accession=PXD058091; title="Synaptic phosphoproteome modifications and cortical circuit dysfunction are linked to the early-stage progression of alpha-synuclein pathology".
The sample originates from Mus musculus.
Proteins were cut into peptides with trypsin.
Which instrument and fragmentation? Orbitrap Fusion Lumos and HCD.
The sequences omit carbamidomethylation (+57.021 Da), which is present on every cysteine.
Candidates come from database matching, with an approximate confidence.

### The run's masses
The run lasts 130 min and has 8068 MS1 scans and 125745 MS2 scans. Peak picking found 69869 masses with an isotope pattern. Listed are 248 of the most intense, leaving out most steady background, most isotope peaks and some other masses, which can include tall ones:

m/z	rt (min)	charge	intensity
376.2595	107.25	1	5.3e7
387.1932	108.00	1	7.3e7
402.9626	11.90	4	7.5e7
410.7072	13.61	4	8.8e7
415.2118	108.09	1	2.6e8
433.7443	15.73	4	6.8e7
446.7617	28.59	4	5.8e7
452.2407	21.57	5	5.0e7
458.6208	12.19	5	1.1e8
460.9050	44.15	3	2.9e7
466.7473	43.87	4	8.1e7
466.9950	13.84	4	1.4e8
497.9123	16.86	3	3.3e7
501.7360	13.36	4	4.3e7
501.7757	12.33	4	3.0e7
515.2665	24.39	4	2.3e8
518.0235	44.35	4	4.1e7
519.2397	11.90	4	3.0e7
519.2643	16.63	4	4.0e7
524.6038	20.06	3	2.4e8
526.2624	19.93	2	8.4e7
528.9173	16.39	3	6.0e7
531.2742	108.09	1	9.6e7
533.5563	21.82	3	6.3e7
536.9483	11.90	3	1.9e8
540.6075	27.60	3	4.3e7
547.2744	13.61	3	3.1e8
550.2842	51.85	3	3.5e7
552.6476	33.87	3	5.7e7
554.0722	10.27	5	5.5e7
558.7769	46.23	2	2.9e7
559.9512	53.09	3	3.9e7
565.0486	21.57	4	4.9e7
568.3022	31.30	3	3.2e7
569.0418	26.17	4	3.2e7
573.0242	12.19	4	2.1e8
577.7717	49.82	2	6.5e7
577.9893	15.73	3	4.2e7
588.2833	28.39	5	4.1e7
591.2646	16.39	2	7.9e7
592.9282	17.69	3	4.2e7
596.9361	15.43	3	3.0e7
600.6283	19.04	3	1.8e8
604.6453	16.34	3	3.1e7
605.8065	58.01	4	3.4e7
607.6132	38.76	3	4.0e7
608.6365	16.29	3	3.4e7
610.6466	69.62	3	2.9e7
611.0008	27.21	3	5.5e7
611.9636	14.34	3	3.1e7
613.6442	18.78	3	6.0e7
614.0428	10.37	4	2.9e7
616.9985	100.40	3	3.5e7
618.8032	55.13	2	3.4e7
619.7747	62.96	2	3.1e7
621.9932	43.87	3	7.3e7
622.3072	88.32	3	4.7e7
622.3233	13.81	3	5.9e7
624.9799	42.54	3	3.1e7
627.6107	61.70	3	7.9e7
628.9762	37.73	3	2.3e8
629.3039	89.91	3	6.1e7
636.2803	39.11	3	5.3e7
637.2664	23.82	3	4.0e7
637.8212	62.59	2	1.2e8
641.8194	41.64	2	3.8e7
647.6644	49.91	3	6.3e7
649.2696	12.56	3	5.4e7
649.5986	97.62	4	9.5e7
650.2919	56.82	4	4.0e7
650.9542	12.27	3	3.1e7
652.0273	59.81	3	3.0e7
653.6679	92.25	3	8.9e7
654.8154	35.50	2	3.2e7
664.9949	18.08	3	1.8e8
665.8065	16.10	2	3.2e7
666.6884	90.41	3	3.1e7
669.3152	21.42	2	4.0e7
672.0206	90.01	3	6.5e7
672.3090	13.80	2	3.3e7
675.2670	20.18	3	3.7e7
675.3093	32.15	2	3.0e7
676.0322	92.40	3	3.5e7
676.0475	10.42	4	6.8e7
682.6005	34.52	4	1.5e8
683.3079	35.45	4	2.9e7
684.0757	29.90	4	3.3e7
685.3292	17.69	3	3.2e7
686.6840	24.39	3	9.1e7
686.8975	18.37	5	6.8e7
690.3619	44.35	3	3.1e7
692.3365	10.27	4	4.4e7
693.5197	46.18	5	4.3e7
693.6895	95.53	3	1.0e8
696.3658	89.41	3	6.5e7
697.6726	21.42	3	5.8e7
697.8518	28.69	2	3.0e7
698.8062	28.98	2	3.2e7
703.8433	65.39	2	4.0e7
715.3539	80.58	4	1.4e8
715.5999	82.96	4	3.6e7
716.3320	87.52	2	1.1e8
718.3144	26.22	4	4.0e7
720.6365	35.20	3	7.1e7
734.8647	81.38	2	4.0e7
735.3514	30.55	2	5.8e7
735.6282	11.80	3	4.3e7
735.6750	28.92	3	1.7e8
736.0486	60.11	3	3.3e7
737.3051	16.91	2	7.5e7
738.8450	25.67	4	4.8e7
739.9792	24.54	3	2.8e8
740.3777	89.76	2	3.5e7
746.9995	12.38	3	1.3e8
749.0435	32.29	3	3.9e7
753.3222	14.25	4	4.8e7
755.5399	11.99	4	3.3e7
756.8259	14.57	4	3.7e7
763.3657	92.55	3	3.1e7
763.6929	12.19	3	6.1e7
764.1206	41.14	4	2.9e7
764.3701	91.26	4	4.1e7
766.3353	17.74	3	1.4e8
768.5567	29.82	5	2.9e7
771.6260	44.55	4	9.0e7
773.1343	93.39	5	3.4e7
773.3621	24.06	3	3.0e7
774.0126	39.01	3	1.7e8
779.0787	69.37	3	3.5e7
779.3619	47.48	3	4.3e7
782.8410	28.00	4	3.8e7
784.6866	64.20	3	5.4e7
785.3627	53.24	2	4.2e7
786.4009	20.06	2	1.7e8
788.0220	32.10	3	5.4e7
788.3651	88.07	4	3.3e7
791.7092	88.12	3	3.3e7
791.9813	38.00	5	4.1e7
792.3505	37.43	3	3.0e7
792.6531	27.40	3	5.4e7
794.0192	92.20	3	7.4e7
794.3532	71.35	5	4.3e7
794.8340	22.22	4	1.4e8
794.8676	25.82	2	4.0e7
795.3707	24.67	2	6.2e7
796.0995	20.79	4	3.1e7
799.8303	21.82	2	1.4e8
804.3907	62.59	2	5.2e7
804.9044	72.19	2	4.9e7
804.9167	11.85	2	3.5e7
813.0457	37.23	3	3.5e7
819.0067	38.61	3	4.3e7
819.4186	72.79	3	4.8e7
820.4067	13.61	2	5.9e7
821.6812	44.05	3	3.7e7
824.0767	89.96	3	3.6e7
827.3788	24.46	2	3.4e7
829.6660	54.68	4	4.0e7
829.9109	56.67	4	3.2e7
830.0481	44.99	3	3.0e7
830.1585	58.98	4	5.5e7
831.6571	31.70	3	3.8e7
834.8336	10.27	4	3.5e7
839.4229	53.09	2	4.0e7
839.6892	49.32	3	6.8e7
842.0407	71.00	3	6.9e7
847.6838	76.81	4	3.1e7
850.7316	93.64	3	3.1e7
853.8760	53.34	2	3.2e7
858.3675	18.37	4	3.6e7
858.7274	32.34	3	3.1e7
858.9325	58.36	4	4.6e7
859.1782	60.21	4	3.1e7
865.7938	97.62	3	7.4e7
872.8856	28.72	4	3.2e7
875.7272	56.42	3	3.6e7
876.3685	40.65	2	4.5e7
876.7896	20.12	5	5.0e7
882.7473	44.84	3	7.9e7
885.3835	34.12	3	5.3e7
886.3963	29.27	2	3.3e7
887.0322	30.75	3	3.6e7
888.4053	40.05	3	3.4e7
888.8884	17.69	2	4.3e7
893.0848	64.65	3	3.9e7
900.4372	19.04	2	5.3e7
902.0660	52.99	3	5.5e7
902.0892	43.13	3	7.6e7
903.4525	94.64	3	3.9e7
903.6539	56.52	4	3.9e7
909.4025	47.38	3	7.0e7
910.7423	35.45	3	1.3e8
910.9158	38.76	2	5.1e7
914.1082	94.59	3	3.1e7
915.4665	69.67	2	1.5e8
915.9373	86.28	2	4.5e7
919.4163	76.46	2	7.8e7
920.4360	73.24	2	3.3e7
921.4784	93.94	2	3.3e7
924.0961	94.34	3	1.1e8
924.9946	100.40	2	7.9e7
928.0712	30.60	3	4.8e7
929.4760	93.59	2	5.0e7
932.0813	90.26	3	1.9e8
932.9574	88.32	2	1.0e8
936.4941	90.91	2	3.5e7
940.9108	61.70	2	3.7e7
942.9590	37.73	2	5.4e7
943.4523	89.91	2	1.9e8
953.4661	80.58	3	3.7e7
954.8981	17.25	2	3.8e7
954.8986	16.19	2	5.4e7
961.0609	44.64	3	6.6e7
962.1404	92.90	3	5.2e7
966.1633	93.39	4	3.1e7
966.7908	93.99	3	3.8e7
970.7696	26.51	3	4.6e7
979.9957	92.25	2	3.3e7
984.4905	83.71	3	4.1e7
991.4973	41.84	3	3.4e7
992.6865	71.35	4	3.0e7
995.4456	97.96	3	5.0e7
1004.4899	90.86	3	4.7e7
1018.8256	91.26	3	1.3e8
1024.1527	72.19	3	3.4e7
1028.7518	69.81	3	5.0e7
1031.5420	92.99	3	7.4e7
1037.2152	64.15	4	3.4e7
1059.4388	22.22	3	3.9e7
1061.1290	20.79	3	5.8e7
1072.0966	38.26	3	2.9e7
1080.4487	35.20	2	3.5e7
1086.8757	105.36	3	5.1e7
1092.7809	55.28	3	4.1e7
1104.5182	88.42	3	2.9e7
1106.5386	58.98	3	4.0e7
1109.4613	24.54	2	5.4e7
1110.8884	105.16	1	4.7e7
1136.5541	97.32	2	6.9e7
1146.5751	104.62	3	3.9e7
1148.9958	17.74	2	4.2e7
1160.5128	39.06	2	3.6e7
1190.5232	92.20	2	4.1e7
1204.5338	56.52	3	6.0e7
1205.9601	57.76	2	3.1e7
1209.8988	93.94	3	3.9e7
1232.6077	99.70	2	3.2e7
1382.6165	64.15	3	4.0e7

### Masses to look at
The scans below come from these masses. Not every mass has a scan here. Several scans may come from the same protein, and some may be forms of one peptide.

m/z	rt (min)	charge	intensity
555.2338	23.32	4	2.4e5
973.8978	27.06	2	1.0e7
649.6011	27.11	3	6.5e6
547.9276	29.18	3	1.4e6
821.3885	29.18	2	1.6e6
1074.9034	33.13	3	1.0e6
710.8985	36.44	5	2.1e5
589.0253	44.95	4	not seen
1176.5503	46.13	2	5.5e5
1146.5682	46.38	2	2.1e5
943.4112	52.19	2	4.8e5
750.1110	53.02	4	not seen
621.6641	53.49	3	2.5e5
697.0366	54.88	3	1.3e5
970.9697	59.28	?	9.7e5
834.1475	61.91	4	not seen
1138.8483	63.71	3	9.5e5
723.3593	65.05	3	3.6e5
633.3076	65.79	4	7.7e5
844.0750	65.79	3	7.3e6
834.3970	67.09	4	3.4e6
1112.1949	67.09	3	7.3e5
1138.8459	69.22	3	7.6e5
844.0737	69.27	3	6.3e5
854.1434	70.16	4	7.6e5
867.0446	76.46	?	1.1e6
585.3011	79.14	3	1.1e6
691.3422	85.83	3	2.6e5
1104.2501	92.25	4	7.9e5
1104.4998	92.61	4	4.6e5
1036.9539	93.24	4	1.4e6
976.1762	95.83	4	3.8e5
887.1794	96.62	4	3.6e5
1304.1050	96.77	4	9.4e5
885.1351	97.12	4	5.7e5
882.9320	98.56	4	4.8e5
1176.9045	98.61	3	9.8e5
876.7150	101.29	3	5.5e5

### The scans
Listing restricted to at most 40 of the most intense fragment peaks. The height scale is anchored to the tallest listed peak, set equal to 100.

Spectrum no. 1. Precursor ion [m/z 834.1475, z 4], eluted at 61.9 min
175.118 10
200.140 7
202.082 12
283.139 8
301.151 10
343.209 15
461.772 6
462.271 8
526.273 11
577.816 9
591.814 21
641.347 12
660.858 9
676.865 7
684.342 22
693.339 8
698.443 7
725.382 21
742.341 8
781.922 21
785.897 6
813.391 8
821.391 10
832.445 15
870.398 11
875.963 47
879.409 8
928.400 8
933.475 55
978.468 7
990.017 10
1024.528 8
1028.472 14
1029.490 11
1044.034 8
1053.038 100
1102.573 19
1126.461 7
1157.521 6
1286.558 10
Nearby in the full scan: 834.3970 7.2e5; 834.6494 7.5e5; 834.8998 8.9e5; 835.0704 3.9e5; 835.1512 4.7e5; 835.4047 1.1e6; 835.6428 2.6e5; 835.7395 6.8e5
Labelled peaks: [(175.118, "y1"), (343.209, "y3"), (1126.461, "y12"), (698.443, "b6"), (461.772, "b8++"), (591.814, "b10++"), (641.347, "b11++"), (676.865, "b12++"), (875.963, "b16++"), (526.273, "y6-H3PO4"), (684.342, "y8-H3PO4"), (813.391, "y9-H3PO4"), (1028.472, "y12-H3PO4"), (1157.521, "y13-H3PO4"), (1286.558, "y14-H3PO4"), (821.391, "y18-H3PO4++")]
Proposed peptides:
1. KLETLLHSMEVAQNGVAKEEGTGESAGGS[+79.9663]PAR: 85%

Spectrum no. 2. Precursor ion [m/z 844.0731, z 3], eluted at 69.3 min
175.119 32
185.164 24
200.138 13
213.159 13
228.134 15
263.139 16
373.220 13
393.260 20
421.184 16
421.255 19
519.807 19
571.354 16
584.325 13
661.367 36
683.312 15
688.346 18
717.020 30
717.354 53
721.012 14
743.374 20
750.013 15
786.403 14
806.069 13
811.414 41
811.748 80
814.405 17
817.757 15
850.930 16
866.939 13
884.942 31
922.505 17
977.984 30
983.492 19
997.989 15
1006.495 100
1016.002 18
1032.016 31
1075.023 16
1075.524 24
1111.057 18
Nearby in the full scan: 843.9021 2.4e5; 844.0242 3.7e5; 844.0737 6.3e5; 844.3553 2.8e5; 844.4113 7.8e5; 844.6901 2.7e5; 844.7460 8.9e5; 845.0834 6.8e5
Labelled peaks: [(175.119, "y1"), (373.220, "y3"), (571.354, "y5"), (519.807, "y9++"), (584.325, "y10++"), (786.403, "y14++"), (421.255, "b4"), (228.134, "y4-NH3++"), (922.505, "y8-NH3"), (884.942, "y16-H3PO4++"), (977.984, "y17-H3PO4++"), (1006.495, "y18-H3PO4++"), (1075.023, "y19-H3PO4++"), (393.260, "a4"), (811.414, "p-H3PO4+++"), (811.748, "p-H3PO4+++ iso1"), (1075.524, "y19-H3PO4++ iso1")]
Proposed peptides:
1. GLLHGWS[+79.9663]QSSTEEVPRDVVPTR: 75%
2. GLLHGWSQS[+79.9663]STEEVPRDVVPTR: 5%
3. GLLHGWSQSS[+79.9663]TEEVPRDVVPTR: 5%

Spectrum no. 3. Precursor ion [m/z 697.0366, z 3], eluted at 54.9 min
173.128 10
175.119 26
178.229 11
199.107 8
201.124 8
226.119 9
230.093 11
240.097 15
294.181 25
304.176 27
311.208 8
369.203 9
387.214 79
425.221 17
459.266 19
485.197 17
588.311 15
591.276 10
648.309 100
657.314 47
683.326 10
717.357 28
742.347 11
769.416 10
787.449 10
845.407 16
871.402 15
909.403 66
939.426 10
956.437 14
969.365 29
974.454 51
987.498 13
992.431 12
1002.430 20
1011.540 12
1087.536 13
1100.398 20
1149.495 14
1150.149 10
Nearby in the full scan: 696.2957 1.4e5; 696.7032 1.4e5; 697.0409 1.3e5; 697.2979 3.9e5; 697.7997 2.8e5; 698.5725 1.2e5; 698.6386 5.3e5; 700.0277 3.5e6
Labelled peaks: [(175.119, "y1"), (459.266, "y4"), (588.311, "y5"), (717.357, "y6"), (845.407, "y7"), (974.454, "y8"), (1087.536, "y9"), (956.437, "y8-H2O"), (199.107, "b2-NH3"), (311.208, "b3-H2O")]
Proposed peptides:
1. SKLKSIEQSIEQEEGLNR isolated at M+1: 90%

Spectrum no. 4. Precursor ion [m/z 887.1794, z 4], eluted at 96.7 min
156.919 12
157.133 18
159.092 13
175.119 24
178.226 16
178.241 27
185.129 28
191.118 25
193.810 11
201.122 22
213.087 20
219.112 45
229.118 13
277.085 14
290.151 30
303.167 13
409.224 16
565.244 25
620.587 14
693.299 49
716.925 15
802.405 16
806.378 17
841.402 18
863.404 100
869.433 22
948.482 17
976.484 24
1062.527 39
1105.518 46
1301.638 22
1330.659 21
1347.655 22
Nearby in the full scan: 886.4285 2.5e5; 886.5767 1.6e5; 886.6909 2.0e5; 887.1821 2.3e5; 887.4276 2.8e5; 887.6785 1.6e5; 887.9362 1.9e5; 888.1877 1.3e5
Labelled peaks: [(175.119, "y1"), (565.244, "y4"), (693.299, "y5"), (806.378, "y6"), (863.404, "y7"), (976.484, "y8"), (1105.518, "y9"), (185.129, "b2"), (1347.655, "y11-H2O"), (157.133, "a2"), (201.122, "internal-VT"), (229.118, "internal-EV"), (277.085, "internal-M[+15.9949]E")]
Proposed peptides:
1. LALEETGTEVKEDVVTACYALM[+15.9949]ELGIQECTR isolated at M+1: 90%

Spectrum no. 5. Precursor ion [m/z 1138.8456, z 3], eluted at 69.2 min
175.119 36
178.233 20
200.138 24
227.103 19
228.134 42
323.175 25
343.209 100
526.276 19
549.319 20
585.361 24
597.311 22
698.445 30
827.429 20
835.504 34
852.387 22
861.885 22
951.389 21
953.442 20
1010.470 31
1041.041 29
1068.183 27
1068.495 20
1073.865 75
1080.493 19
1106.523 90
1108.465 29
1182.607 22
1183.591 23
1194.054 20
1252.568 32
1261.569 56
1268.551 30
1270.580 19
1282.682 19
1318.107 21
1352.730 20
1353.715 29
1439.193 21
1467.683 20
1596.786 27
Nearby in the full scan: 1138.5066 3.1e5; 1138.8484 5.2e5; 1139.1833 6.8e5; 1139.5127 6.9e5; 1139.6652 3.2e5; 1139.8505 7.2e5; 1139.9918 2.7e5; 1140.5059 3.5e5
Against scan 1, this peptide measures about 80.95 Da heavier. Recurring here: that scan's b6, y1 and y3.
Labelled peaks: [(175.119, "y1"), (343.209, "y3"), (585.361, "b5"), (698.445, "b6"), (835.504, "b7"), (1352.730, "b12"), (526.276, "y6-H3PO4"), (597.311, "y7-H3PO4"), (228.134, "internal-GVA")]
Proposed peptides:
1. KLETLLHSMEVAQN[+0.9840]GVAKEEGTGES[+79.9663]AGGS[+79.9663]PAR: 75%
2. KLETLLHSMEVAQNGVAKEEGTGES[+79.9663]AGGS[+79.9663]PAR isolated at M+1: 5%

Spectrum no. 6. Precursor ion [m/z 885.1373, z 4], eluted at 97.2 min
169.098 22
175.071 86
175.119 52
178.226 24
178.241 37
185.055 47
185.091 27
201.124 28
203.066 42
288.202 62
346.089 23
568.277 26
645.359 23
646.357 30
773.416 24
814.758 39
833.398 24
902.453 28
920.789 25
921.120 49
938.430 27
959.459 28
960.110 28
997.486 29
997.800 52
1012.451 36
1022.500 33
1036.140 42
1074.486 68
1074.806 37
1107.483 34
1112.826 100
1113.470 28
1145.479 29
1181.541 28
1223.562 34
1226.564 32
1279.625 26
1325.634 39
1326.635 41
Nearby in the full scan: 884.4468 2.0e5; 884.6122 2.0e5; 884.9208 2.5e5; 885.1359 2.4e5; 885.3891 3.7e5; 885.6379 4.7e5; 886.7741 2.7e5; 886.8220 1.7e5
Labelled peaks: [(175.119, "y1"), (288.202, "y2"), (645.359, "y5"), (773.416, "y6"), (902.453, "y7"), (1325.634, "y10"), (920.789, "y22+++"), (997.486, "y24+++"), (203.066, "b2"), (185.055, "b2-H2O"), (175.071, "a2"), (346.089, "internal-DDD"), (921.120, "y22+++ iso1"), (1326.635, "y10 iso1")]
Proposed peptides:
1. DSDDDDDVTVTVDRDRFMDEFFEQVEEIR: 90%

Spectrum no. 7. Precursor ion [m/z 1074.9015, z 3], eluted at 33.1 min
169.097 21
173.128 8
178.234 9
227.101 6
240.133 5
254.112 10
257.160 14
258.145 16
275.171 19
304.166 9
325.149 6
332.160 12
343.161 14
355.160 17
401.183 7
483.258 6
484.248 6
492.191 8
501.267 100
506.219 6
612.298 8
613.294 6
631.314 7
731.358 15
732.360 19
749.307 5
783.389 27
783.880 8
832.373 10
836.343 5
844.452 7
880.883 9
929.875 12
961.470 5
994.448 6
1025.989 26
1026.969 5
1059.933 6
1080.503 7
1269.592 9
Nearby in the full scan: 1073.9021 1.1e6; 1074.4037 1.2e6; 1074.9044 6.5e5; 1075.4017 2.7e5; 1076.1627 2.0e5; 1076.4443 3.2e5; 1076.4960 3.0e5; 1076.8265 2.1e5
Labelled peaks: no ion series assigned
Proposed peptides: no reliable match

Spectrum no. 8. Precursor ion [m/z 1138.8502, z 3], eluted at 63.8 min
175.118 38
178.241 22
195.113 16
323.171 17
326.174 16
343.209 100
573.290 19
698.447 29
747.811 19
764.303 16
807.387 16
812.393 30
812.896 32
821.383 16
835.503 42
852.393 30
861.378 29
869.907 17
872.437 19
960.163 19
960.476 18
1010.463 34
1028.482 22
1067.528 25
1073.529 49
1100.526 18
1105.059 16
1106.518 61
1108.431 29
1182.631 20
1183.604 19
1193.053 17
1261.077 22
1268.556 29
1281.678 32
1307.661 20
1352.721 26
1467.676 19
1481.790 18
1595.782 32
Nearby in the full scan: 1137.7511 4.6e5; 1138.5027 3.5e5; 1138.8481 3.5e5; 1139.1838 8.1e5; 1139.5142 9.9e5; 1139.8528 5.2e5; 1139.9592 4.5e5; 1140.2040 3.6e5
Against scan 1, this peptide measures about 80.97 Da heavier. Shared peaks include scan 1's b6, y1 and y3.
Labelled peaks: [(175.118, "y1"), (343.209, "y3"), (698.447, "b6"), (835.503, "b7"), (1182.631, "b10"), (1281.678, "b11"), (1352.721, "b12"), (1595.782, "b14"), (1105.059, "b20++"), (764.303, "y8-H3PO4"), (1108.431, "y12-H3PO4"), (747.811, "y15-H3PO4++"), (861.378, "y18-H3PO4++")]
Proposed peptides:
1. KLETLLHSMEVAQN[+0.9840]GVAKEEGTGES[+79.9663]AGGS[+79.9663]PAR: 80%

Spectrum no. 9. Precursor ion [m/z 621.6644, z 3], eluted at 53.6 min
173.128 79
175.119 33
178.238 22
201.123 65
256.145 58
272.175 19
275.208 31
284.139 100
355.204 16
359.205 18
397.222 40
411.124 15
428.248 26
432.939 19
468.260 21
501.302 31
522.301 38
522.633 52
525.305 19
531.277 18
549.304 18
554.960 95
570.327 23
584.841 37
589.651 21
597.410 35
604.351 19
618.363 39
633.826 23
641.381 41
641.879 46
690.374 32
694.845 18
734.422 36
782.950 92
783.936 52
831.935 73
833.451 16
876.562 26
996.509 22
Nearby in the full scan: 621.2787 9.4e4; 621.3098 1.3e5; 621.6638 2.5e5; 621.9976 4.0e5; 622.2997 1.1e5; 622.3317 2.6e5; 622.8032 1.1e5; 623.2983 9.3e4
Labelled peaks: [(275.208, "y2"), (501.302, "y4"), (996.509, "y8"), (633.826, "y11++"), (690.374, "y12++"), (831.935, "y14++"), (554.960, "y14+++"), (201.123, "b2"), (570.327, "y5-H3PO4"), (584.841, "y11-H3PO4++"), (641.381, "y12-H3PO4++"), (734.422, "y13-H3PO4++"), (782.950, "y14-H3PO4++"), (173.128, "a2"), (397.222, "internal-PWL"), (468.260, "internal-PWLA"), (641.879, "y12-H3PO4++ iso1")]
Proposed peptides:
1. VTPWLAQASKLS[+79.9663]PEKK: 95%

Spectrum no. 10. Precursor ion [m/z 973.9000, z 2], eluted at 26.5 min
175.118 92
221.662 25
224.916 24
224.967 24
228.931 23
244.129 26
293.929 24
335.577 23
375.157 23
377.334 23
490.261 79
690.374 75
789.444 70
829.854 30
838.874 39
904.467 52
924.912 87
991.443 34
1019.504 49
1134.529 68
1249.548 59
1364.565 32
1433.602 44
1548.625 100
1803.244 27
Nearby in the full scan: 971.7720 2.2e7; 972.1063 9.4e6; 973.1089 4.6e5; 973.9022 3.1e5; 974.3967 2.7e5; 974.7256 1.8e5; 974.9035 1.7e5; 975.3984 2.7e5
Labelled peaks: [(175.118, "y1"), (490.261, "y4"), (690.374, "y6"), (789.444, "y7"), (904.467, "y8"), (1019.504, "y9"), (1134.529, "y10"), (1249.548, "y11"), (1364.565, "y12"), (1433.602, "y13-H3PO4"), (1548.625, "y14-H3PO4"), (924.912, "p-H3PO4++"), (244.129, "internal-KD")]
Proposed peptides:
1. TAKDS[+79.9663]DDDDDVTVTVDR: 99%

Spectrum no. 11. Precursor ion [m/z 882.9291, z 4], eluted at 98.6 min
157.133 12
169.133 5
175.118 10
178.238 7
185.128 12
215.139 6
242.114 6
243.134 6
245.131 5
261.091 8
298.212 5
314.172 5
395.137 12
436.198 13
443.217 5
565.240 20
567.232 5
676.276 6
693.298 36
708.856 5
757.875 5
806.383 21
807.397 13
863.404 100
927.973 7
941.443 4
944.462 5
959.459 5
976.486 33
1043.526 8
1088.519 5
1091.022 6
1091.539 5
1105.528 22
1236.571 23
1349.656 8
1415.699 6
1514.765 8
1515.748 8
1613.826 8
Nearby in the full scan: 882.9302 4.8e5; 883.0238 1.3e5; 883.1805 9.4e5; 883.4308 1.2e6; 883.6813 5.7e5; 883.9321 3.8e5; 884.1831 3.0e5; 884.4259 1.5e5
Labelled peaks: [(175.118, "y1"), (436.198, "y3"), (565.240, "y4"), (693.298, "y5"), (806.383, "y6"), (863.404, "y7"), (976.486, "y8"), (1105.528, "y9"), (1236.571, "y10"), (1349.656, "y11"), (185.128, "b2"), (298.212, "b3"), (944.462, "b9"), (1043.526, "b10"), (1415.699, "b13"), (1514.765, "b14"), (757.875, "b14++"), (1613.826, "b15"), (676.276, "y5-NH3"), (959.459, "y8-NH3"), (157.133, "a2"), (215.139, "internal-LE-CO"), (243.134, "internal-LE"), (245.131, "internal-LM"), (261.091, "internal-ME"), (314.172, "internal-ALE"), (395.137, "internal-ACY"), (443.217, "internal-ALEE")]
Proposed peptides:
1. LALEETGTEVKEDVVTACYALMELGIQECTR: 99%

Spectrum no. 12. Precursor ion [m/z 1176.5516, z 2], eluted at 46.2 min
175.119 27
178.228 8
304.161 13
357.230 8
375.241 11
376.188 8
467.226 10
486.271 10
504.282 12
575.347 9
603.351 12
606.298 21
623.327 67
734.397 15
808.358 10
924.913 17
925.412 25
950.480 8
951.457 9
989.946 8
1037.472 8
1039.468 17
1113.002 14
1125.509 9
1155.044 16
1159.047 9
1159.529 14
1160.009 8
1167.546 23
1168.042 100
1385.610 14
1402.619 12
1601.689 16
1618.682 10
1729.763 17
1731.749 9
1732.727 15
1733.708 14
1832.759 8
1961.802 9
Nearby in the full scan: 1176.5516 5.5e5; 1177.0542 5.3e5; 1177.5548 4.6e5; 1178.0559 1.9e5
Labelled peaks: [(175.119, "y1"), (304.161, "y2"), (623.327, "y4"), (1125.509, "y9"), (1402.619, "y11"), (1618.682, "y13"), (924.913, "y15++"), (375.241, "b3"), (504.282, "b4"), (603.351, "b5"), (734.397, "b6"), (950.480, "b8"), (1729.763, "b15"), (606.298, "y4-NH3"), (808.358, "y6-NH3"), (1037.472, "y8-NH3"), (1385.610, "y11-NH3"), (1601.689, "y13-NH3"), (1731.749, "y14-H2O"), (1732.727, "y14-NH3"), (357.230, "b3-H2O"), (486.271, "b4-H2O"), (1167.546, "p-H2O++"), (1168.042, "p-NH3++"), (376.188, "internal-FVE"), (925.412, "y15++ iso1")]
Proposed peptides:
1. KFVEVMSEYNATQSDYRER: 99%

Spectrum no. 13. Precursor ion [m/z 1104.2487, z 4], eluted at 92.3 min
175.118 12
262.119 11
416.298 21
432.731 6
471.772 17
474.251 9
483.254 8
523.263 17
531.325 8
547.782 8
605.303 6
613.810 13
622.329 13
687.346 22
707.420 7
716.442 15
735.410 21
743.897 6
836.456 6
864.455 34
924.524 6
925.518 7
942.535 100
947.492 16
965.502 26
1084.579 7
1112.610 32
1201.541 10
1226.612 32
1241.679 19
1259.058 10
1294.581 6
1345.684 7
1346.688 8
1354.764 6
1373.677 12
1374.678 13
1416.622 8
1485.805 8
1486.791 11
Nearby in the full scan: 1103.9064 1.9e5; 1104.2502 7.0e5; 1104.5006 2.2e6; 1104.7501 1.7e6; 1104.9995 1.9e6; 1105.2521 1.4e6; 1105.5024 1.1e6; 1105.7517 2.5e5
Labelled peaks: [(175.118, "y1"), (416.298, "y3"), (531.325, "y4"), (716.442, "y6"), (942.535, "y8"), (471.772, "y8++"), (1241.679, "y11"), (1354.764, "y12"), (1485.805, "y13"), (523.263, "b5"), (622.329, "b6"), (735.410, "b7"), (864.455, "b8"), (432.731, "b8++"), (965.502, "b9"), (483.254, "b9++"), (1226.612, "b11"), (613.810, "b11++"), (1373.677, "b12"), (687.346, "b12++"), (924.524, "y8-H2O"), (925.518, "y8-NH3"), (605.303, "b6-NH3"), (947.492, "b9-H2O"), (474.251, "b9-H2O++"), (547.782, "b10-H2O++"), (707.420, "a7"), (836.456, "a8"), (1345.684, "a12"), (262.119, "internal-FN"), (1346.688, "a12 iso1"), (1374.678, "b12 iso1")]
Proposed peptides:
1. RPPGDVLETFNFLENADDS[+79.9663]DEEENDMIEGIPEGKDKLR: 90%

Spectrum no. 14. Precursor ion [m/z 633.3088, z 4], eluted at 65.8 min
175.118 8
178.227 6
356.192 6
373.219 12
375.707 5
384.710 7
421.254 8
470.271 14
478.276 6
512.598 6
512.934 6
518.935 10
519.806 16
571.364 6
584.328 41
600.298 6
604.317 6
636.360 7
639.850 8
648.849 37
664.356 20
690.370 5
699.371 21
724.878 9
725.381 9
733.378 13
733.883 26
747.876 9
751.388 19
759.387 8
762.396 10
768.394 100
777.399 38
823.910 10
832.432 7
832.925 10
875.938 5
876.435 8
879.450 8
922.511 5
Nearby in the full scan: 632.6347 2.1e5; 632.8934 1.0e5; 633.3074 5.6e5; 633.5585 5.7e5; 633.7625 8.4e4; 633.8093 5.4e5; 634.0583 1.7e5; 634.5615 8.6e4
Labelled peaks: [(175.118, "y1"), (373.219, "y3"), (470.271, "y8++"), (519.806, "y9++"), (584.328, "y10++"), (648.849, "y11++"), (699.371, "y12++"), (421.254, "b4"), (478.276, "b5"), (664.356, "b6"), (751.388, "b7"), (879.450, "b8"), (356.192, "y3-NH3"), (922.511, "y8-NH3"), (690.370, "y12-H2O++"), (733.883, "y13-H3PO4++"), (777.399, "y14-H3PO4++"), (733.378, "b7-H2O"), (636.360, "a6")]
Proposed peptides:
1. GLLHGWSQSS[+79.9663]TEEVPRDVVPTR: 85%
2. GLLHGWSQSST[+79.9663]EEVPRDVVPTR: 10%

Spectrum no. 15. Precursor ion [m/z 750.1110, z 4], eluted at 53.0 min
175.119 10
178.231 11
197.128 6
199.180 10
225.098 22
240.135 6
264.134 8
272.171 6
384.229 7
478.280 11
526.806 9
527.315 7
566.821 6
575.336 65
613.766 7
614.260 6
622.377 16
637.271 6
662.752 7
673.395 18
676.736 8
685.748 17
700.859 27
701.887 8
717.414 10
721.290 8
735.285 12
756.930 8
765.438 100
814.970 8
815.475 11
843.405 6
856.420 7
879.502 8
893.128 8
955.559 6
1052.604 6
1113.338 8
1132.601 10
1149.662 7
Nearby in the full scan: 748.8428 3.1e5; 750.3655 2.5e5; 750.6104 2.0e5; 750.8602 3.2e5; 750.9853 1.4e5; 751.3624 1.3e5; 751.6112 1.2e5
Labelled peaks: [(175.119, "y1"), (272.171, "y2"), (622.377, "y5"), (955.559, "y8"), (478.280, "y8++"), (1052.604, "y9"), (526.806, "y9++"), (1149.662, "y10"), (575.336, "y10++"), (673.395, "y12++"), (765.438, "y14++"), (814.970, "y15++"), (225.098, "b2"), (566.821, "y10-NH3++"), (756.930, "y14-NH3++"), (676.736, "b12-NH3++"), (197.128, "internal-VP"), (815.475, "y15++ iso1")]
Proposed peptides:
1. SHS[+79.9663]DNGTDAFKEVPSPVPPPHVPPRPR: 65%
2. SHSDNGT[+79.9663]DAFKEVPSPVPPPHVPPRPR: 20%

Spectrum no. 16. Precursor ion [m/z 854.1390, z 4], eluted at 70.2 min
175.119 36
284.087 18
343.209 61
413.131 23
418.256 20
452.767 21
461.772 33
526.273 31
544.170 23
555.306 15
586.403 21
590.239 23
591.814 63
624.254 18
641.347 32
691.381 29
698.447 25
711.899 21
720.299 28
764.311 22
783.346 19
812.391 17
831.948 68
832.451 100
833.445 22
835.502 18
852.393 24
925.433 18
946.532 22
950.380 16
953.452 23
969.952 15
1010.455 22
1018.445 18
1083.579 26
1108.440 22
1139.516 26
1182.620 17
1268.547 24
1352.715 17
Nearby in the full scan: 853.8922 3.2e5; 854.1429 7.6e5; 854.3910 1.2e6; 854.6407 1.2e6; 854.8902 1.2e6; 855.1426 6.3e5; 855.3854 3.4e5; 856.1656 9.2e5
Compared with scan 1, the neutral mass is about 79.97 Da heavier. Shared peaks include scan 1's b6, b8++, b10++, b11++, y1 and y3.
Labelled peaks: [(175.119, "y1"), (343.209, "y3"), (624.254, "y6"), (698.447, "b6"), (835.502, "b7"), (418.256, "b7++"), (461.772, "b8++"), (1182.620, "b10"), (591.814, "b10++"), (641.347, "b11++"), (1352.715, "b12"), (526.273, "y6-H3PO4"), (764.311, "y8-H3PO4"), (950.380, "y10-H3PO4"), (1108.440, "y12-H3PO4"), (452.767, "b8-H2O++")]
Proposed peptides:
1. KLETLLHSMEVAQNGVAKEEGTGES[+79.9663]AGGS[+79.9663]PAR: 90%

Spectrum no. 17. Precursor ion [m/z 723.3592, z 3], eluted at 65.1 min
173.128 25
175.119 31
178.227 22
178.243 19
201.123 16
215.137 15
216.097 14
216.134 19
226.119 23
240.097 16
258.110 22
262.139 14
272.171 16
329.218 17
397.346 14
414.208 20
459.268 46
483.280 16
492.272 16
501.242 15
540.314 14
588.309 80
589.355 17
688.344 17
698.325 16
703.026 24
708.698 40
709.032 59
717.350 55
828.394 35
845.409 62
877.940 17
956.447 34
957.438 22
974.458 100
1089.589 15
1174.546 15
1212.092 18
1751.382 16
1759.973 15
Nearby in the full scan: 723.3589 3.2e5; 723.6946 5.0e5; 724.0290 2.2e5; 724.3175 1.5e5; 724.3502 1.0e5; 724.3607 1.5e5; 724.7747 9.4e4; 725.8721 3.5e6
Labelled peaks: [(175.119, "y1"), (459.268, "y4"), (588.309, "y5"), (717.350, "y6"), (845.409, "y7"), (974.458, "y8"), (216.134, "b2"), (329.218, "b3"), (828.394, "y7-NH3"), (414.208, "y7-H2O++"), (956.447, "y8-H2O"), (957.438, "y8-NH3"), (173.128, "internal-SI-CO"), (201.123, "internal-SI"), (216.097, "internal-QS"), (240.097, "internal-EQ-H2O"), (258.110, "internal-EQ")]
Proposed peptides:
1. SKLKS[+79.9663]IEQSIEQEEGLNR: 55%
2. SKLKSIEQS[+79.9663]IEQEEGLNR: 45%

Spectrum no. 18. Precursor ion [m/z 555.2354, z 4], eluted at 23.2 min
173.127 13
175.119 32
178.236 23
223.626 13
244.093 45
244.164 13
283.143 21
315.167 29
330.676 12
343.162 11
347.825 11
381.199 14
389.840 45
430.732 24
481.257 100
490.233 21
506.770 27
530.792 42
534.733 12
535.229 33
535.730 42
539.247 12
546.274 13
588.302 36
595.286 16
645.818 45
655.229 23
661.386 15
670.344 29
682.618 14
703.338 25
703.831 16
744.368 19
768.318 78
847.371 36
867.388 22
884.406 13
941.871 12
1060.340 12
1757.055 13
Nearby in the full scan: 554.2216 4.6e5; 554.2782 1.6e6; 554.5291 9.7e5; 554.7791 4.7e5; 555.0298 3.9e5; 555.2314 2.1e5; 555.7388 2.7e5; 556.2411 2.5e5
Labelled peaks: [(175.119, "y1"), (223.626, "y3++"), (330.676, "y5++"), (381.199, "y6++"), (430.732, "y7++"), (481.257, "y8++"), (530.792, "y9++"), (588.302, "y10++"), (645.818, "y11++"), (703.338, "y12++"), (682.618, "y17+++"), (744.368, "y6-NH3"), (315.167, "internal-AKD")]
Proposed peptides:
1. TAKDS[+79.9663]DDDDDVTVTVDRDR: 65%
2. T[+79.9663]AKDSDDDDDVTVTVDRDR: 30%

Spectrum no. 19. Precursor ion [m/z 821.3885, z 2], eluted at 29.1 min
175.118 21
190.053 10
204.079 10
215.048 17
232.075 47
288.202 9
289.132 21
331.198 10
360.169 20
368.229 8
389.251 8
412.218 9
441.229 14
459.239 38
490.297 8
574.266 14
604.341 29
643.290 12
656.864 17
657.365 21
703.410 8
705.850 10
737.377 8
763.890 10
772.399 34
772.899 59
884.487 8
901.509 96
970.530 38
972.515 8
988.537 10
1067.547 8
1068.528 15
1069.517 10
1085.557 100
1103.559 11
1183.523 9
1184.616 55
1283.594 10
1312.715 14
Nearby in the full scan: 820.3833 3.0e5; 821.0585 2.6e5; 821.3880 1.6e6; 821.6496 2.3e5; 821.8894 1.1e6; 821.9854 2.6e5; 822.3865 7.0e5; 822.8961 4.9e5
Labelled peaks: [(175.118, "y1"), (288.202, "y2"), (389.251, "y3"), (490.297, "y4"), (604.341, "y5"), (703.410, "y6"), (901.509, "y8"), (1183.523, "y10"), (705.850, "y12++"), (232.075, "b2"), (360.169, "b3"), (459.239, "b4"), (574.266, "b5"), (884.487, "y8-NH3"), (970.530, "y9-H3PO4"), (1085.557, "y10-H3PO4"), (1184.616, "y11-H3PO4"), (1312.715, "y12-H3PO4"), (656.864, "y12-H3PO4++"), (441.229, "b4-H2O"), (643.290, "b6-H3PO4"), (204.079, "a2"), (772.399, "p-H3PO4++"), (289.132, "internal-CK"), (412.218, "internal-PTVN"), (657.365, "y12-H3PO4++ iso1"), (772.899, "p-H3PO4++ iso1")]
Proposed peptides:
1. ACKVDS[+79.9663]PTVNTTLR: 99%

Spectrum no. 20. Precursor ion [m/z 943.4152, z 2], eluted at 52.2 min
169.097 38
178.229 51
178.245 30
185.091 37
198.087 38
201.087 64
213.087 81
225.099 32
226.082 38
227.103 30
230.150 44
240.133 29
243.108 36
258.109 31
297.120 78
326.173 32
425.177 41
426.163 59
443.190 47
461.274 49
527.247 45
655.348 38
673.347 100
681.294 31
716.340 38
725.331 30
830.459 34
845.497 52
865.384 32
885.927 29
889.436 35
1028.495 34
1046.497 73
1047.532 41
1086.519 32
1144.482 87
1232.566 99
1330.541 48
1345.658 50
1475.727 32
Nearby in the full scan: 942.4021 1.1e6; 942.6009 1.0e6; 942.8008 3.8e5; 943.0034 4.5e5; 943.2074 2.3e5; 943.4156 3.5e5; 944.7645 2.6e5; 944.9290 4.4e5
Labelled peaks: [(1144.482, "y10"), (1330.541, "y11"), (243.108, "b2"), (443.190, "b4"), (1046.497, "y10-H3PO4"), (1232.566, "y11-H3PO4"), (1345.658, "y12-H3PO4"), (673.347, "y12-H3PO4++"), (225.099, "b2-H2O"), (226.082, "b2-NH3"), (297.120, "b3-NH3"), (425.177, "b4-H2O"), (426.163, "b4-NH3"), (725.331, "b6-NH3"), (201.087, "internal-AE")]
Proposed peptides:
1. QNAEIWSSTEETVS[+79.9663]PK: 75%
2. QNAEIWSSTEET[+79.9663]VSPK: 5%

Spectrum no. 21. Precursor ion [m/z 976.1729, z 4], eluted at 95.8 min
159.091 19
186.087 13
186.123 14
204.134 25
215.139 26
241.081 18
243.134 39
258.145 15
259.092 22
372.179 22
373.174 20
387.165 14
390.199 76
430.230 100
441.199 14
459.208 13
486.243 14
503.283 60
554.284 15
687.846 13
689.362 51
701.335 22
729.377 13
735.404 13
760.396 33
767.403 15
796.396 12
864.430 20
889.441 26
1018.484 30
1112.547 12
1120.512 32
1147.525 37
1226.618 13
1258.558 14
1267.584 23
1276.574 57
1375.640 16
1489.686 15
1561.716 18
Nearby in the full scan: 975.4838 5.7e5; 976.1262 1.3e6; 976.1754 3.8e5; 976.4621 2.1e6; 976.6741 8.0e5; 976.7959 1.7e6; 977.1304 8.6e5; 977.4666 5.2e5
Relative to scan 13, this peptide measures about 512.30 Da lighter. Shared peaks include scan 13's b7 and b11. Moved by the same mass: scan 13's y6 to 204.134 (y2 here), y8 to 430.230 (y4 here), y11 to 729.377 (y7 here).
Labelled peaks: [(204.134, "y2"), (430.230, "y4"), (729.377, "y7"), (735.404, "b7"), (1226.618, "b11"), (186.123, "y2-H2O")]
Proposed peptides:
1. RPPGDVLETFNFLENADDS[+79.9663]DEEENDMIEGIPEGK: 55%
2. RPPGDVLET[+79.9663]FNFLENADDSDEEENDMIEGIPEGK: 5%

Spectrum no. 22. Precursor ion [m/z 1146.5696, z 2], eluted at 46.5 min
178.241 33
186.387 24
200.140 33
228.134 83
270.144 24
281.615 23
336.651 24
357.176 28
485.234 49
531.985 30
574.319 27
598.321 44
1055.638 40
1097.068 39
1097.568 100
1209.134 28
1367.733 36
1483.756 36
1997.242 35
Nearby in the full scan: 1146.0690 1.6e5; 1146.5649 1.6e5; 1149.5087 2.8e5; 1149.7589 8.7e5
Labelled peaks: [(574.319, "y5"), (228.134, "b2"), (357.176, "b3"), (485.234, "b4"), (598.321, "b5"), (1367.733, "y13-H3PO4"), (200.140, "a2"), (1097.068, "p-H3PO4++"), (1097.568, "p-H3PO4++ iso1")]
Proposed peptides:
1. NLEQILN[+0.9840]GGES[+79.9663]PKQKGQEIK isolated at M+1: 90%

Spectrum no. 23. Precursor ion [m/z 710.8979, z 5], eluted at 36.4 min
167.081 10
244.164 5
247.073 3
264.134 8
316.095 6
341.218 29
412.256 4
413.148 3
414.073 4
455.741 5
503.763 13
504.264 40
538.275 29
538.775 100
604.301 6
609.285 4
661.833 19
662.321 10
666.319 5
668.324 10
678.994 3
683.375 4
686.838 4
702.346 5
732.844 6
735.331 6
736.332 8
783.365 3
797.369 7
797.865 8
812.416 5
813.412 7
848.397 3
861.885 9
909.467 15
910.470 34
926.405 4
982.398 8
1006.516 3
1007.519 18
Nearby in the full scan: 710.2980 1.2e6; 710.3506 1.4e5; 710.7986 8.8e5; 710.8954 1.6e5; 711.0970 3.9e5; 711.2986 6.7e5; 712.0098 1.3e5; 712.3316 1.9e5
Labelled peaks: [(668.324, "b10++"), (732.844, "b11++"), (797.369, "b12++"), (861.885, "b13++"), (926.405, "b14++"), (797.865, "b12++ iso1")]
Proposed peptides:
1. RHEEQQRELEEEEENSDEDELDS[+79.9663]HTMVK: 30%
2. RHEEQQRELEEEEENSDEDELDSHT[+79.9663]MVK: 15%
3. RHEEQQRELEEEEENS[+79.9663]DEDELDSHTMVK: 15%

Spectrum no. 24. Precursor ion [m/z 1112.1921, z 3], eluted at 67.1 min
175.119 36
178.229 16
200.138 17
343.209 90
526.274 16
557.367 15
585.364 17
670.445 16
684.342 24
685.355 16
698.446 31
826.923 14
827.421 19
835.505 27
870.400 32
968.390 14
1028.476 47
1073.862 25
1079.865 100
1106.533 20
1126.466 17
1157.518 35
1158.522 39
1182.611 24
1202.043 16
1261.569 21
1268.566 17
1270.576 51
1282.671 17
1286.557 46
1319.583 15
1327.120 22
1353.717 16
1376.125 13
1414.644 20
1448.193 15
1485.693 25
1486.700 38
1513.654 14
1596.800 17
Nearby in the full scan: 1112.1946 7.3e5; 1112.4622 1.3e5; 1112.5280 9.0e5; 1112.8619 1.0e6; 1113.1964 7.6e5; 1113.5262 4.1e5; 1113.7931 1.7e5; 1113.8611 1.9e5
Against scan 1, the neutral mass is about 0.99 Da heavier. Shared peaks include scan 1's b6, y1, y3 and y12.
Labelled peaks: [(175.119, "y1"), (343.209, "y3"), (968.390, "y10"), (1126.466, "y12"), (870.400, "y18++"), (585.364, "b5"), (698.446, "b6"), (835.505, "b7"), (1182.611, "b10"), (826.923, "b15++"), (526.274, "y6-H3PO4"), (684.342, "y8-H3PO4"), (1028.476, "y12-H3PO4"), (1157.518, "y13-H3PO4"), (1286.557, "y14-H3PO4"), (1414.644, "y15-H3PO4"), (1485.693, "y16-H3PO4"), (557.367, "a5"), (1106.533, "p-NH3+++"), (200.138, "internal-AK"), (827.421, "b15++ iso1"), (1158.522, "y13-H3PO4 iso1"), (1486.700, "y16-H3PO4 iso1")]
Proposed peptides:
1. KLETLLHSMEVAQN[+0.9840]GVAKEEGTGESAGGS[+79.9663]PAR: 85%
2. KLETLLHSMEVAQ[+0.9840]NGVAKEEGTGESAGGS[+79.9663]PAR: 5%

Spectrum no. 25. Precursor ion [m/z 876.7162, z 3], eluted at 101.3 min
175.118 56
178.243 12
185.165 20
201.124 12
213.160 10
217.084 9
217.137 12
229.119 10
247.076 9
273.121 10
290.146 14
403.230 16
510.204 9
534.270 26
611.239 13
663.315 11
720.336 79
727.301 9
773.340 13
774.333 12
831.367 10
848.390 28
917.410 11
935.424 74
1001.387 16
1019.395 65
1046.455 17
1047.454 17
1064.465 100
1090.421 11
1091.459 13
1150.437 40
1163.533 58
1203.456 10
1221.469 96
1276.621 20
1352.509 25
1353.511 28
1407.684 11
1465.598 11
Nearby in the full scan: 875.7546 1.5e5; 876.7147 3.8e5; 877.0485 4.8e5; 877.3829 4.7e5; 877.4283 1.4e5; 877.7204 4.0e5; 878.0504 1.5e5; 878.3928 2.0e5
Labelled peaks: [(175.118, "y1"), (290.146, "y2"), (403.230, "y3"), (534.270, "y4"), (663.315, "y5"), (720.336, "y6"), (848.390, "y7"), (935.424, "y8"), (1064.465, "y9"), (1163.533, "y10"), (1276.621, "y11"), (773.340, "b6"), (1019.395, "b8"), (510.204, "b8++"), (1150.437, "b9"), (1221.469, "b10"), (611.239, "b10++"), (1352.509, "b11"), (1465.598, "b12"), (273.121, "y2-NH3"), (831.367, "y7-NH3"), (917.410, "y8-H2O"), (1046.455, "y9-H2O"), (1047.454, "y9-NH3"), (1001.387, "b8-H2O"), (1203.456, "b10-H2O"), (185.165, "internal-LV-CO"), (201.124, "internal-VE-CO"), (213.160, "internal-LV"), (217.084, "internal-ES"), (229.119, "internal-VE"), (247.076, "internal-DM"), (1353.511, "b11 iso1")]
Proposed peptides:
1. ELHDMFMDMAMLVESQGEMIDR: 99%

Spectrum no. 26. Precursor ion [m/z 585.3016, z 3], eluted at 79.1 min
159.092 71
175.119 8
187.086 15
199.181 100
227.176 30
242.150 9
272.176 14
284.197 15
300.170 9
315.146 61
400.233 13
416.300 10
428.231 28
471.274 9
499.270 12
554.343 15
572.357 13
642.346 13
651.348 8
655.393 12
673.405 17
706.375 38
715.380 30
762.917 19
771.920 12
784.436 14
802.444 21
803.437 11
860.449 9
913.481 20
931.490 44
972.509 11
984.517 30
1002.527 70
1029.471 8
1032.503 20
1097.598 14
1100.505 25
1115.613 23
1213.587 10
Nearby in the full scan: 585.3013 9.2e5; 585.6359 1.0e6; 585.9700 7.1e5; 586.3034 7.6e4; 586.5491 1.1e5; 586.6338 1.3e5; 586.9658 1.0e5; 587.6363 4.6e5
Labelled peaks: [(416.300, "y3"), (1029.471, "y8"), (1100.505, "y9"), (1213.587, "y10"), (227.176, "b2"), (284.197, "b3"), (572.357, "y5-H3PO4"), (673.405, "y6-H3PO4"), (802.444, "y7-H3PO4"), (931.490, "y8-H3PO4"), (1002.527, "y9-H3PO4"), (1115.613, "y10-H3PO4"), (651.348, "y11-H3PO4++"), (715.380, "y13-H3PO4++"), (771.920, "y14-H3PO4++"), (199.181, "a2"), (242.150, "internal-LGA"), (272.176, "internal-WL-CO"), (300.170, "internal-WL"), (315.146, "internal-GAW"), (428.231, "internal-LGAW"), (159.092, "immonium W")]
Proposed peptides:
1. ILGAWLAEETSS[+79.9663]LRK: 65%
2. ILGAWLAEETS[+79.9663]SLRK: 30%

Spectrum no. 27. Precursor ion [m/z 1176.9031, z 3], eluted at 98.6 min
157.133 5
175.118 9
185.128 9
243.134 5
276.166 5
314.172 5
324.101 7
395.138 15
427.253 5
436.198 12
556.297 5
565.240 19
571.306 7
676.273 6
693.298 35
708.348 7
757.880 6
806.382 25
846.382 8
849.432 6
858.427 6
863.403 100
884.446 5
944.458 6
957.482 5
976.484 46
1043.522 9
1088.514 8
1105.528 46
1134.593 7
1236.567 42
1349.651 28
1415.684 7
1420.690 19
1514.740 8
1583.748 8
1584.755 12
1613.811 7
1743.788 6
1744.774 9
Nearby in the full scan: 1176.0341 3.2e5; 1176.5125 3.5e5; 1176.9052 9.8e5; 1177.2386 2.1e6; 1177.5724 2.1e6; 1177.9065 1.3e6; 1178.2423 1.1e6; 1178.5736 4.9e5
Same neutral mass as scan 11, at another charge and at about the same time. Recurring here: scan 11's y4, y5, y6, y7, y8, y9, y10 and y11.
Labelled peaks: [(175.118, "y1"), (276.166, "y2"), (436.198, "y3"), (565.240, "y4"), (693.298, "y5"), (806.382, "y6"), (863.403, "y7"), (976.484, "y8"), (1105.528, "y9"), (1236.567, "y10"), (1349.651, "y11"), (1420.690, "y12"), (1583.748, "y13"), (1743.788, "y14"), (185.128, "b2"), (427.253, "b4"), (556.297, "b5"), (944.458, "b9"), (1043.522, "b10"), (1415.684, "b13"), (708.348, "b13++"), (1514.740, "b14"), (757.880, "b14++"), (1613.811, "b15"), (676.273, "y5-NH3"), (846.382, "y7-NH3"), (849.432, "b16-NH3++"), (884.446, "b17-H2O++"), (157.133, "a2"), (243.134, "internal-LE"), (314.172, "internal-ALE"), (324.101, "internal-CY"), (395.138, "internal-ACY"), (1584.755, "y13 iso1")]
Proposed peptides:
1. LALEETGTEVKEDVVTACYALMELGIQECTR: 99%

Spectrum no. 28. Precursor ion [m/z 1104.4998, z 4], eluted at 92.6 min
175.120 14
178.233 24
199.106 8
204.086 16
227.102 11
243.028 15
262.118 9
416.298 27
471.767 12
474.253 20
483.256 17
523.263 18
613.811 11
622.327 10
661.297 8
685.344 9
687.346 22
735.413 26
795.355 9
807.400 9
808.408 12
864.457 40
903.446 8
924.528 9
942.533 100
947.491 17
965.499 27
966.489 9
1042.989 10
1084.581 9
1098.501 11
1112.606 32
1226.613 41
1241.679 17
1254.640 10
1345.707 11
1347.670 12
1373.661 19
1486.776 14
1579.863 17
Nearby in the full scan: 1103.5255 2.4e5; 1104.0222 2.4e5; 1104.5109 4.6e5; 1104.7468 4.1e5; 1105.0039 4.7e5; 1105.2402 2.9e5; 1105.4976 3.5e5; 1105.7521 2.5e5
Labelled peaks: [(175.120, "y1"), (416.298, "y3"), (942.533, "y8"), (471.767, "y8++"), (1241.679, "y11"), (795.355, "y20+++"), (523.263, "b5"), (622.327, "b6"), (735.413, "b7"), (864.457, "b8"), (965.499, "b9"), (483.256, "b9++"), (1226.613, "b11"), (613.811, "b11++"), (1373.661, "b12"), (687.346, "b12++"), (1486.776, "b13"), (808.408, "b14++"), (924.528, "y8-H2O"), (1042.989, "y18-NH3++"), (947.491, "b9-H2O"), (474.253, "b9-H2O++"), (199.106, "internal-PE-CO"), (227.102, "internal-PE"), (262.118, "internal-FN")]
Proposed peptides:
1. RPPGDVLETFNFLENADDS[+79.9663]DEEENDMIEGIPEGKDKLR isolated at M+1: 75%
2. RPPGDVLETFNFLENADDS[+79.9663]DEEEN[+0.9840]DMIEGIPEGKDKLR: 5%
3. RPPGDVLETFNFLEN[+0.9840]ADDS[+79.9663]DEEENDMIEGIPEGKDKLR: 5%

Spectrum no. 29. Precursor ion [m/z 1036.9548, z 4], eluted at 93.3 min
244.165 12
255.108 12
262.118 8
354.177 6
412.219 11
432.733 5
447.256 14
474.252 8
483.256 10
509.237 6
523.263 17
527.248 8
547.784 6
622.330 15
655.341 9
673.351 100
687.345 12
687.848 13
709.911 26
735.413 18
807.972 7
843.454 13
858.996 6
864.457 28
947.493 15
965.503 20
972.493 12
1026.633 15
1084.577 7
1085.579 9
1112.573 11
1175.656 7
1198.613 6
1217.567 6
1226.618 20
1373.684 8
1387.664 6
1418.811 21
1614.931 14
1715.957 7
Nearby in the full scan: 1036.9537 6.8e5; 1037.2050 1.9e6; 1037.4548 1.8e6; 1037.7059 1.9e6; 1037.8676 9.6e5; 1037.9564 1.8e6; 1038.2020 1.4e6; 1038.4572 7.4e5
Against scan 13, this peptide measures about 269.18 Da lighter. Shared peaks include scan 13's b7, b8, b8++, b9, b9++, b11, b12 and b12++. Shifted by that mass: scan 13's y6 to 447.256 (y4 here), y8 to 673.351 (y6 here), y11 to 972.493 (y9 here), y12 to 1085.579 (y10 here).
Labelled peaks: [(447.256, "y4"), (673.351, "y6"), (843.454, "y8"), (972.493, "y9"), (1085.579, "y10"), (523.263, "b5"), (622.330, "b6"), (735.413, "b7"), (864.457, "b8"), (432.733, "b8++"), (965.503, "b9"), (483.256, "b9++"), (1112.573, "b10"), (1226.618, "b11"), (1373.684, "b12"), (687.345, "b12++"), (655.341, "y6-H2O"), (1198.613, "y11-H2O"), (947.493, "b9-H2O"), (474.252, "b9-H2O++"), (547.784, "b10-H2O++"), (1084.577, "a10"), (262.118, "internal-FN"), (412.219, "internal-PEGK"), (527.248, "internal-PEGKD"), (687.848, "b12++ iso1")]
Proposed peptides:
1. RPPGDVLETFNFLENADDS[+79.9663]DEEENDMIEGIPEGKDK: 90%

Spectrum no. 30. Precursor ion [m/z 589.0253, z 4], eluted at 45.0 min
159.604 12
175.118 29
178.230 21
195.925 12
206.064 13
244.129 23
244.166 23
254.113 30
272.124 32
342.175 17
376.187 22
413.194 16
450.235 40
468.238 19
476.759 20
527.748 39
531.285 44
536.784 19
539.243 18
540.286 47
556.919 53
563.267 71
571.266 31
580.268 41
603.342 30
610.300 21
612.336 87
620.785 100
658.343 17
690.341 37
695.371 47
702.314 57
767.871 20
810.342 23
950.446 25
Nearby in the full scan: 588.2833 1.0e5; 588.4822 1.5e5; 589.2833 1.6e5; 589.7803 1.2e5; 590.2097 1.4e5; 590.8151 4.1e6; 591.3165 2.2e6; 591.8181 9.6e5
Labelled peaks: [(175.118, "y1"), (413.194, "y6++"), (527.748, "y8++"), (563.267, "y9++"), (620.785, "y10++"), (702.314, "y11++"), (810.342, "y13++"), (603.342, "b5"), (244.129, "b4-NH3++"), (376.187, "internal-FVE")]
Proposed peptides:
1. KFVEVMSEYN[+0.9840]ATQSDYRER: 90%

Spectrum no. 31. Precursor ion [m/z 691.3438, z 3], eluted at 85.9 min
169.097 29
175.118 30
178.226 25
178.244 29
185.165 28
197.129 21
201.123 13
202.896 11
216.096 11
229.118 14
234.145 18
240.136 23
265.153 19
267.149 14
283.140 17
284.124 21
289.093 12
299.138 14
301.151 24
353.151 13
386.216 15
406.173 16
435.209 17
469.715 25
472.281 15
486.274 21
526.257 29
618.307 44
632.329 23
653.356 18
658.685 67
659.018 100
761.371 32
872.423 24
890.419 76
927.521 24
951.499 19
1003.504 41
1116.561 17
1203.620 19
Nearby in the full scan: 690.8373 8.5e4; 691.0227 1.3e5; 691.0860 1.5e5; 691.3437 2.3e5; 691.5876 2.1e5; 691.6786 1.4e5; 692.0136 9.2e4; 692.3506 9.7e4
Labelled peaks: [(175.118, "y1"), (632.329, "y5"), (761.371, "y6"), (890.419, "y7"), (1003.504, "y8"), (1203.620, "y10"), (435.209, "b6++"), (265.153, "b4-H3PO4++"), (386.216, "b6-H3PO4++"), (469.715, "b7-H2O++"), (526.257, "b8-H2O++"), (658.685, "p-H3PO4+++"), (201.123, "internal-SL"), (659.018, "p-H3PO4+++ iso1")]
Proposed peptides:
1. RRFS[+79.9663]IESLLEEETQVR: 90%

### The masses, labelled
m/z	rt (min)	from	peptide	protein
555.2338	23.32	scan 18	TAKDS[+79.9663]DDDDDVTVTVDRDR (site uncertain)	Stx1a
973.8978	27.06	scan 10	TAKDS[+79.9663]DDDDDVTVTVDR	Stx1a
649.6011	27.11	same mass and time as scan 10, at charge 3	TAKDS[+79.9663]DDDDDVTVTVDR	Stx1a
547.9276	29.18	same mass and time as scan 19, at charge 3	ACKVDS[+79.9663]PTVNTTLR	Klc2
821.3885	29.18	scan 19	ACKVDS[+79.9663]PTVNTTLR	Klc2
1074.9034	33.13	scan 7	no label	-
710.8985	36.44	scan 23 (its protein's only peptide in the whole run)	RHEEQQRELEEEEENSDEDELDS[+79.9663]HTMVK (only a guess)	Stk3, if the peptide is right (rests on one peptide)
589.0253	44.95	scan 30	KFVEVMSEYN[+0.9840]ATQSDYRER	Stx1a
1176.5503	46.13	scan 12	KFVEVMSEYNATQSDYRER	Stx1a
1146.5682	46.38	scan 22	NLEQILN[+0.9840]GGES[+79.9663]PKQKGQEIK isolated at M+1	Strn3
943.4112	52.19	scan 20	QNAEIWSSTEETVS[+79.9663]PK (site uncertain)	Sorbs2
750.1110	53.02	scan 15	SHS[+79.9663]DNGTDAFKEVPSPVPPPHVPPRPR (site uncertain)	Sorbs2
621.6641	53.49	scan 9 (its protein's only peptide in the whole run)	VTPWLAQASKLS[+79.9663]PEKK	Swsap1 (rests on one peptide)
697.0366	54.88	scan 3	SKLKSIEQSIEQEEGLNR isolated at M+1	Stx1a
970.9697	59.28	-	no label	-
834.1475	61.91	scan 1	KLETLLHSMEVAQNGVAKEEGTGESAGGS[+79.9663]PAR	Snph
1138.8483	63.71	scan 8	KLETLLHSMEVAQN[+0.9840]GVAKEEGTGES[+79.9663]AGGS[+79.9663]PAR (uncertain)	Snph, if the peptide is right
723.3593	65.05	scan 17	SKLKS[+79.9663]IEQSIEQEEGLNR (site uncertain)	Stx1a
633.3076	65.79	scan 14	GLLHGWSQSS[+79.9663]TEEVPRDVVPTR (site uncertain)	Sorbs2
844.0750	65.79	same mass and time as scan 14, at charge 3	GLLHGWSQSS[+79.9663]TEEVPRDVVPTR (site uncertain)	Sorbs2
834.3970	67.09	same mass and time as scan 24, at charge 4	KLETLLHSMEVAQN[+0.9840]GVAKEEGTGESAGGS[+79.9663]PAR	Snph
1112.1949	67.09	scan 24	KLETLLHSMEVAQN[+0.9840]GVAKEEGTGESAGGS[+79.9663]PAR	Snph
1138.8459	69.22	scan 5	KLETLLHSMEVAQN[+0.9840]GVAKEEGTGES[+79.9663]AGGS[+79.9663]PAR (uncertain)	Snph
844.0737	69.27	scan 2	GLLHGWS[+79.9663]QSSTEEVPRDVVPTR (site uncertain)	Sorbs2
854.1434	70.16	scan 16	KLETLLHSMEVAQNGVAKEEGTGES[+79.9663]AGGS[+79.9663]PAR	Snph
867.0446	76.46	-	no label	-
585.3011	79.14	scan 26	ILGAWLAEETSS[+79.9663]LRK (site uncertain)	Ncdn
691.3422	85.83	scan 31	RRFS[+79.9663]IESLLEEETQVR	Sorbs2
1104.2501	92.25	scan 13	RPPGDVLETFNFLENADDS[+79.9663]DEEENDMIEGIPEGKDKLR	Strn3
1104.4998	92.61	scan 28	RPPGDVLETFNFLENADDS[+79.9663]DEEENDMIEGIPEGKDKLR isolated at M+1 (uncertain)	Strn3
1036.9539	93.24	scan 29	RPPGDVLETFNFLENADDS[+79.9663]DEEENDMIEGIPEGKDK	Strn3
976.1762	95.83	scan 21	RPPGDVLETFNFLENADDS[+79.9663]DEEENDMIEGIPEGK (uncertain)	Strn3, if the peptide is right
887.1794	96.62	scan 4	LALEETGTEVKEDVVTACYALM[+15.9949]ELGIQECTR isolated at M+1	Ncdn
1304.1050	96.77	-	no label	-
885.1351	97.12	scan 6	DSDDDDDVTVTVDRDRFMDEFFEQVEEIR	Stx1a
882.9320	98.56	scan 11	LALEETGTEVKEDVVTACYALMELGIQECTR	Ncdn
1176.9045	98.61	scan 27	LALEETGTEVKEDVVTACYALMELGIQECTR	Ncdn
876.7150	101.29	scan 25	ELHDMFMDMAMLVESQGEMIDR	Stx1a

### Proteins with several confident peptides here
- Scans 2, 14, 15, 20 and 31: 4 peptides of Sorbin and SH3 domain-containing protein 2 (Sorbs2, Q3UTJ2). These scans cover residues 237-263, 443-458, 568-589 and 627-642 of its 1180 residues.
- Scans 3, 6, 10, 12, 17, 18, 25 and 30: 6 peptides of Syntaxin-1A (Stx1a, O35526). These scans cover residues 10-41, 91-108, 126-144 and 211-232 of its 288 residues.
- Scans 4, 11, 26 and 27: 2 peptides of Neurochondrin (Ncdn, Q9Z0E0). These scans cover residues 320-350 and 398-412 of its 729 residues.
- Scans 13, 22, 28 and 29: 3 peptides of Striatin-3 (Strn3, Q9ERG2). These scans cover residues 219-276 of its 796 residues. Scan 21 may belong here too.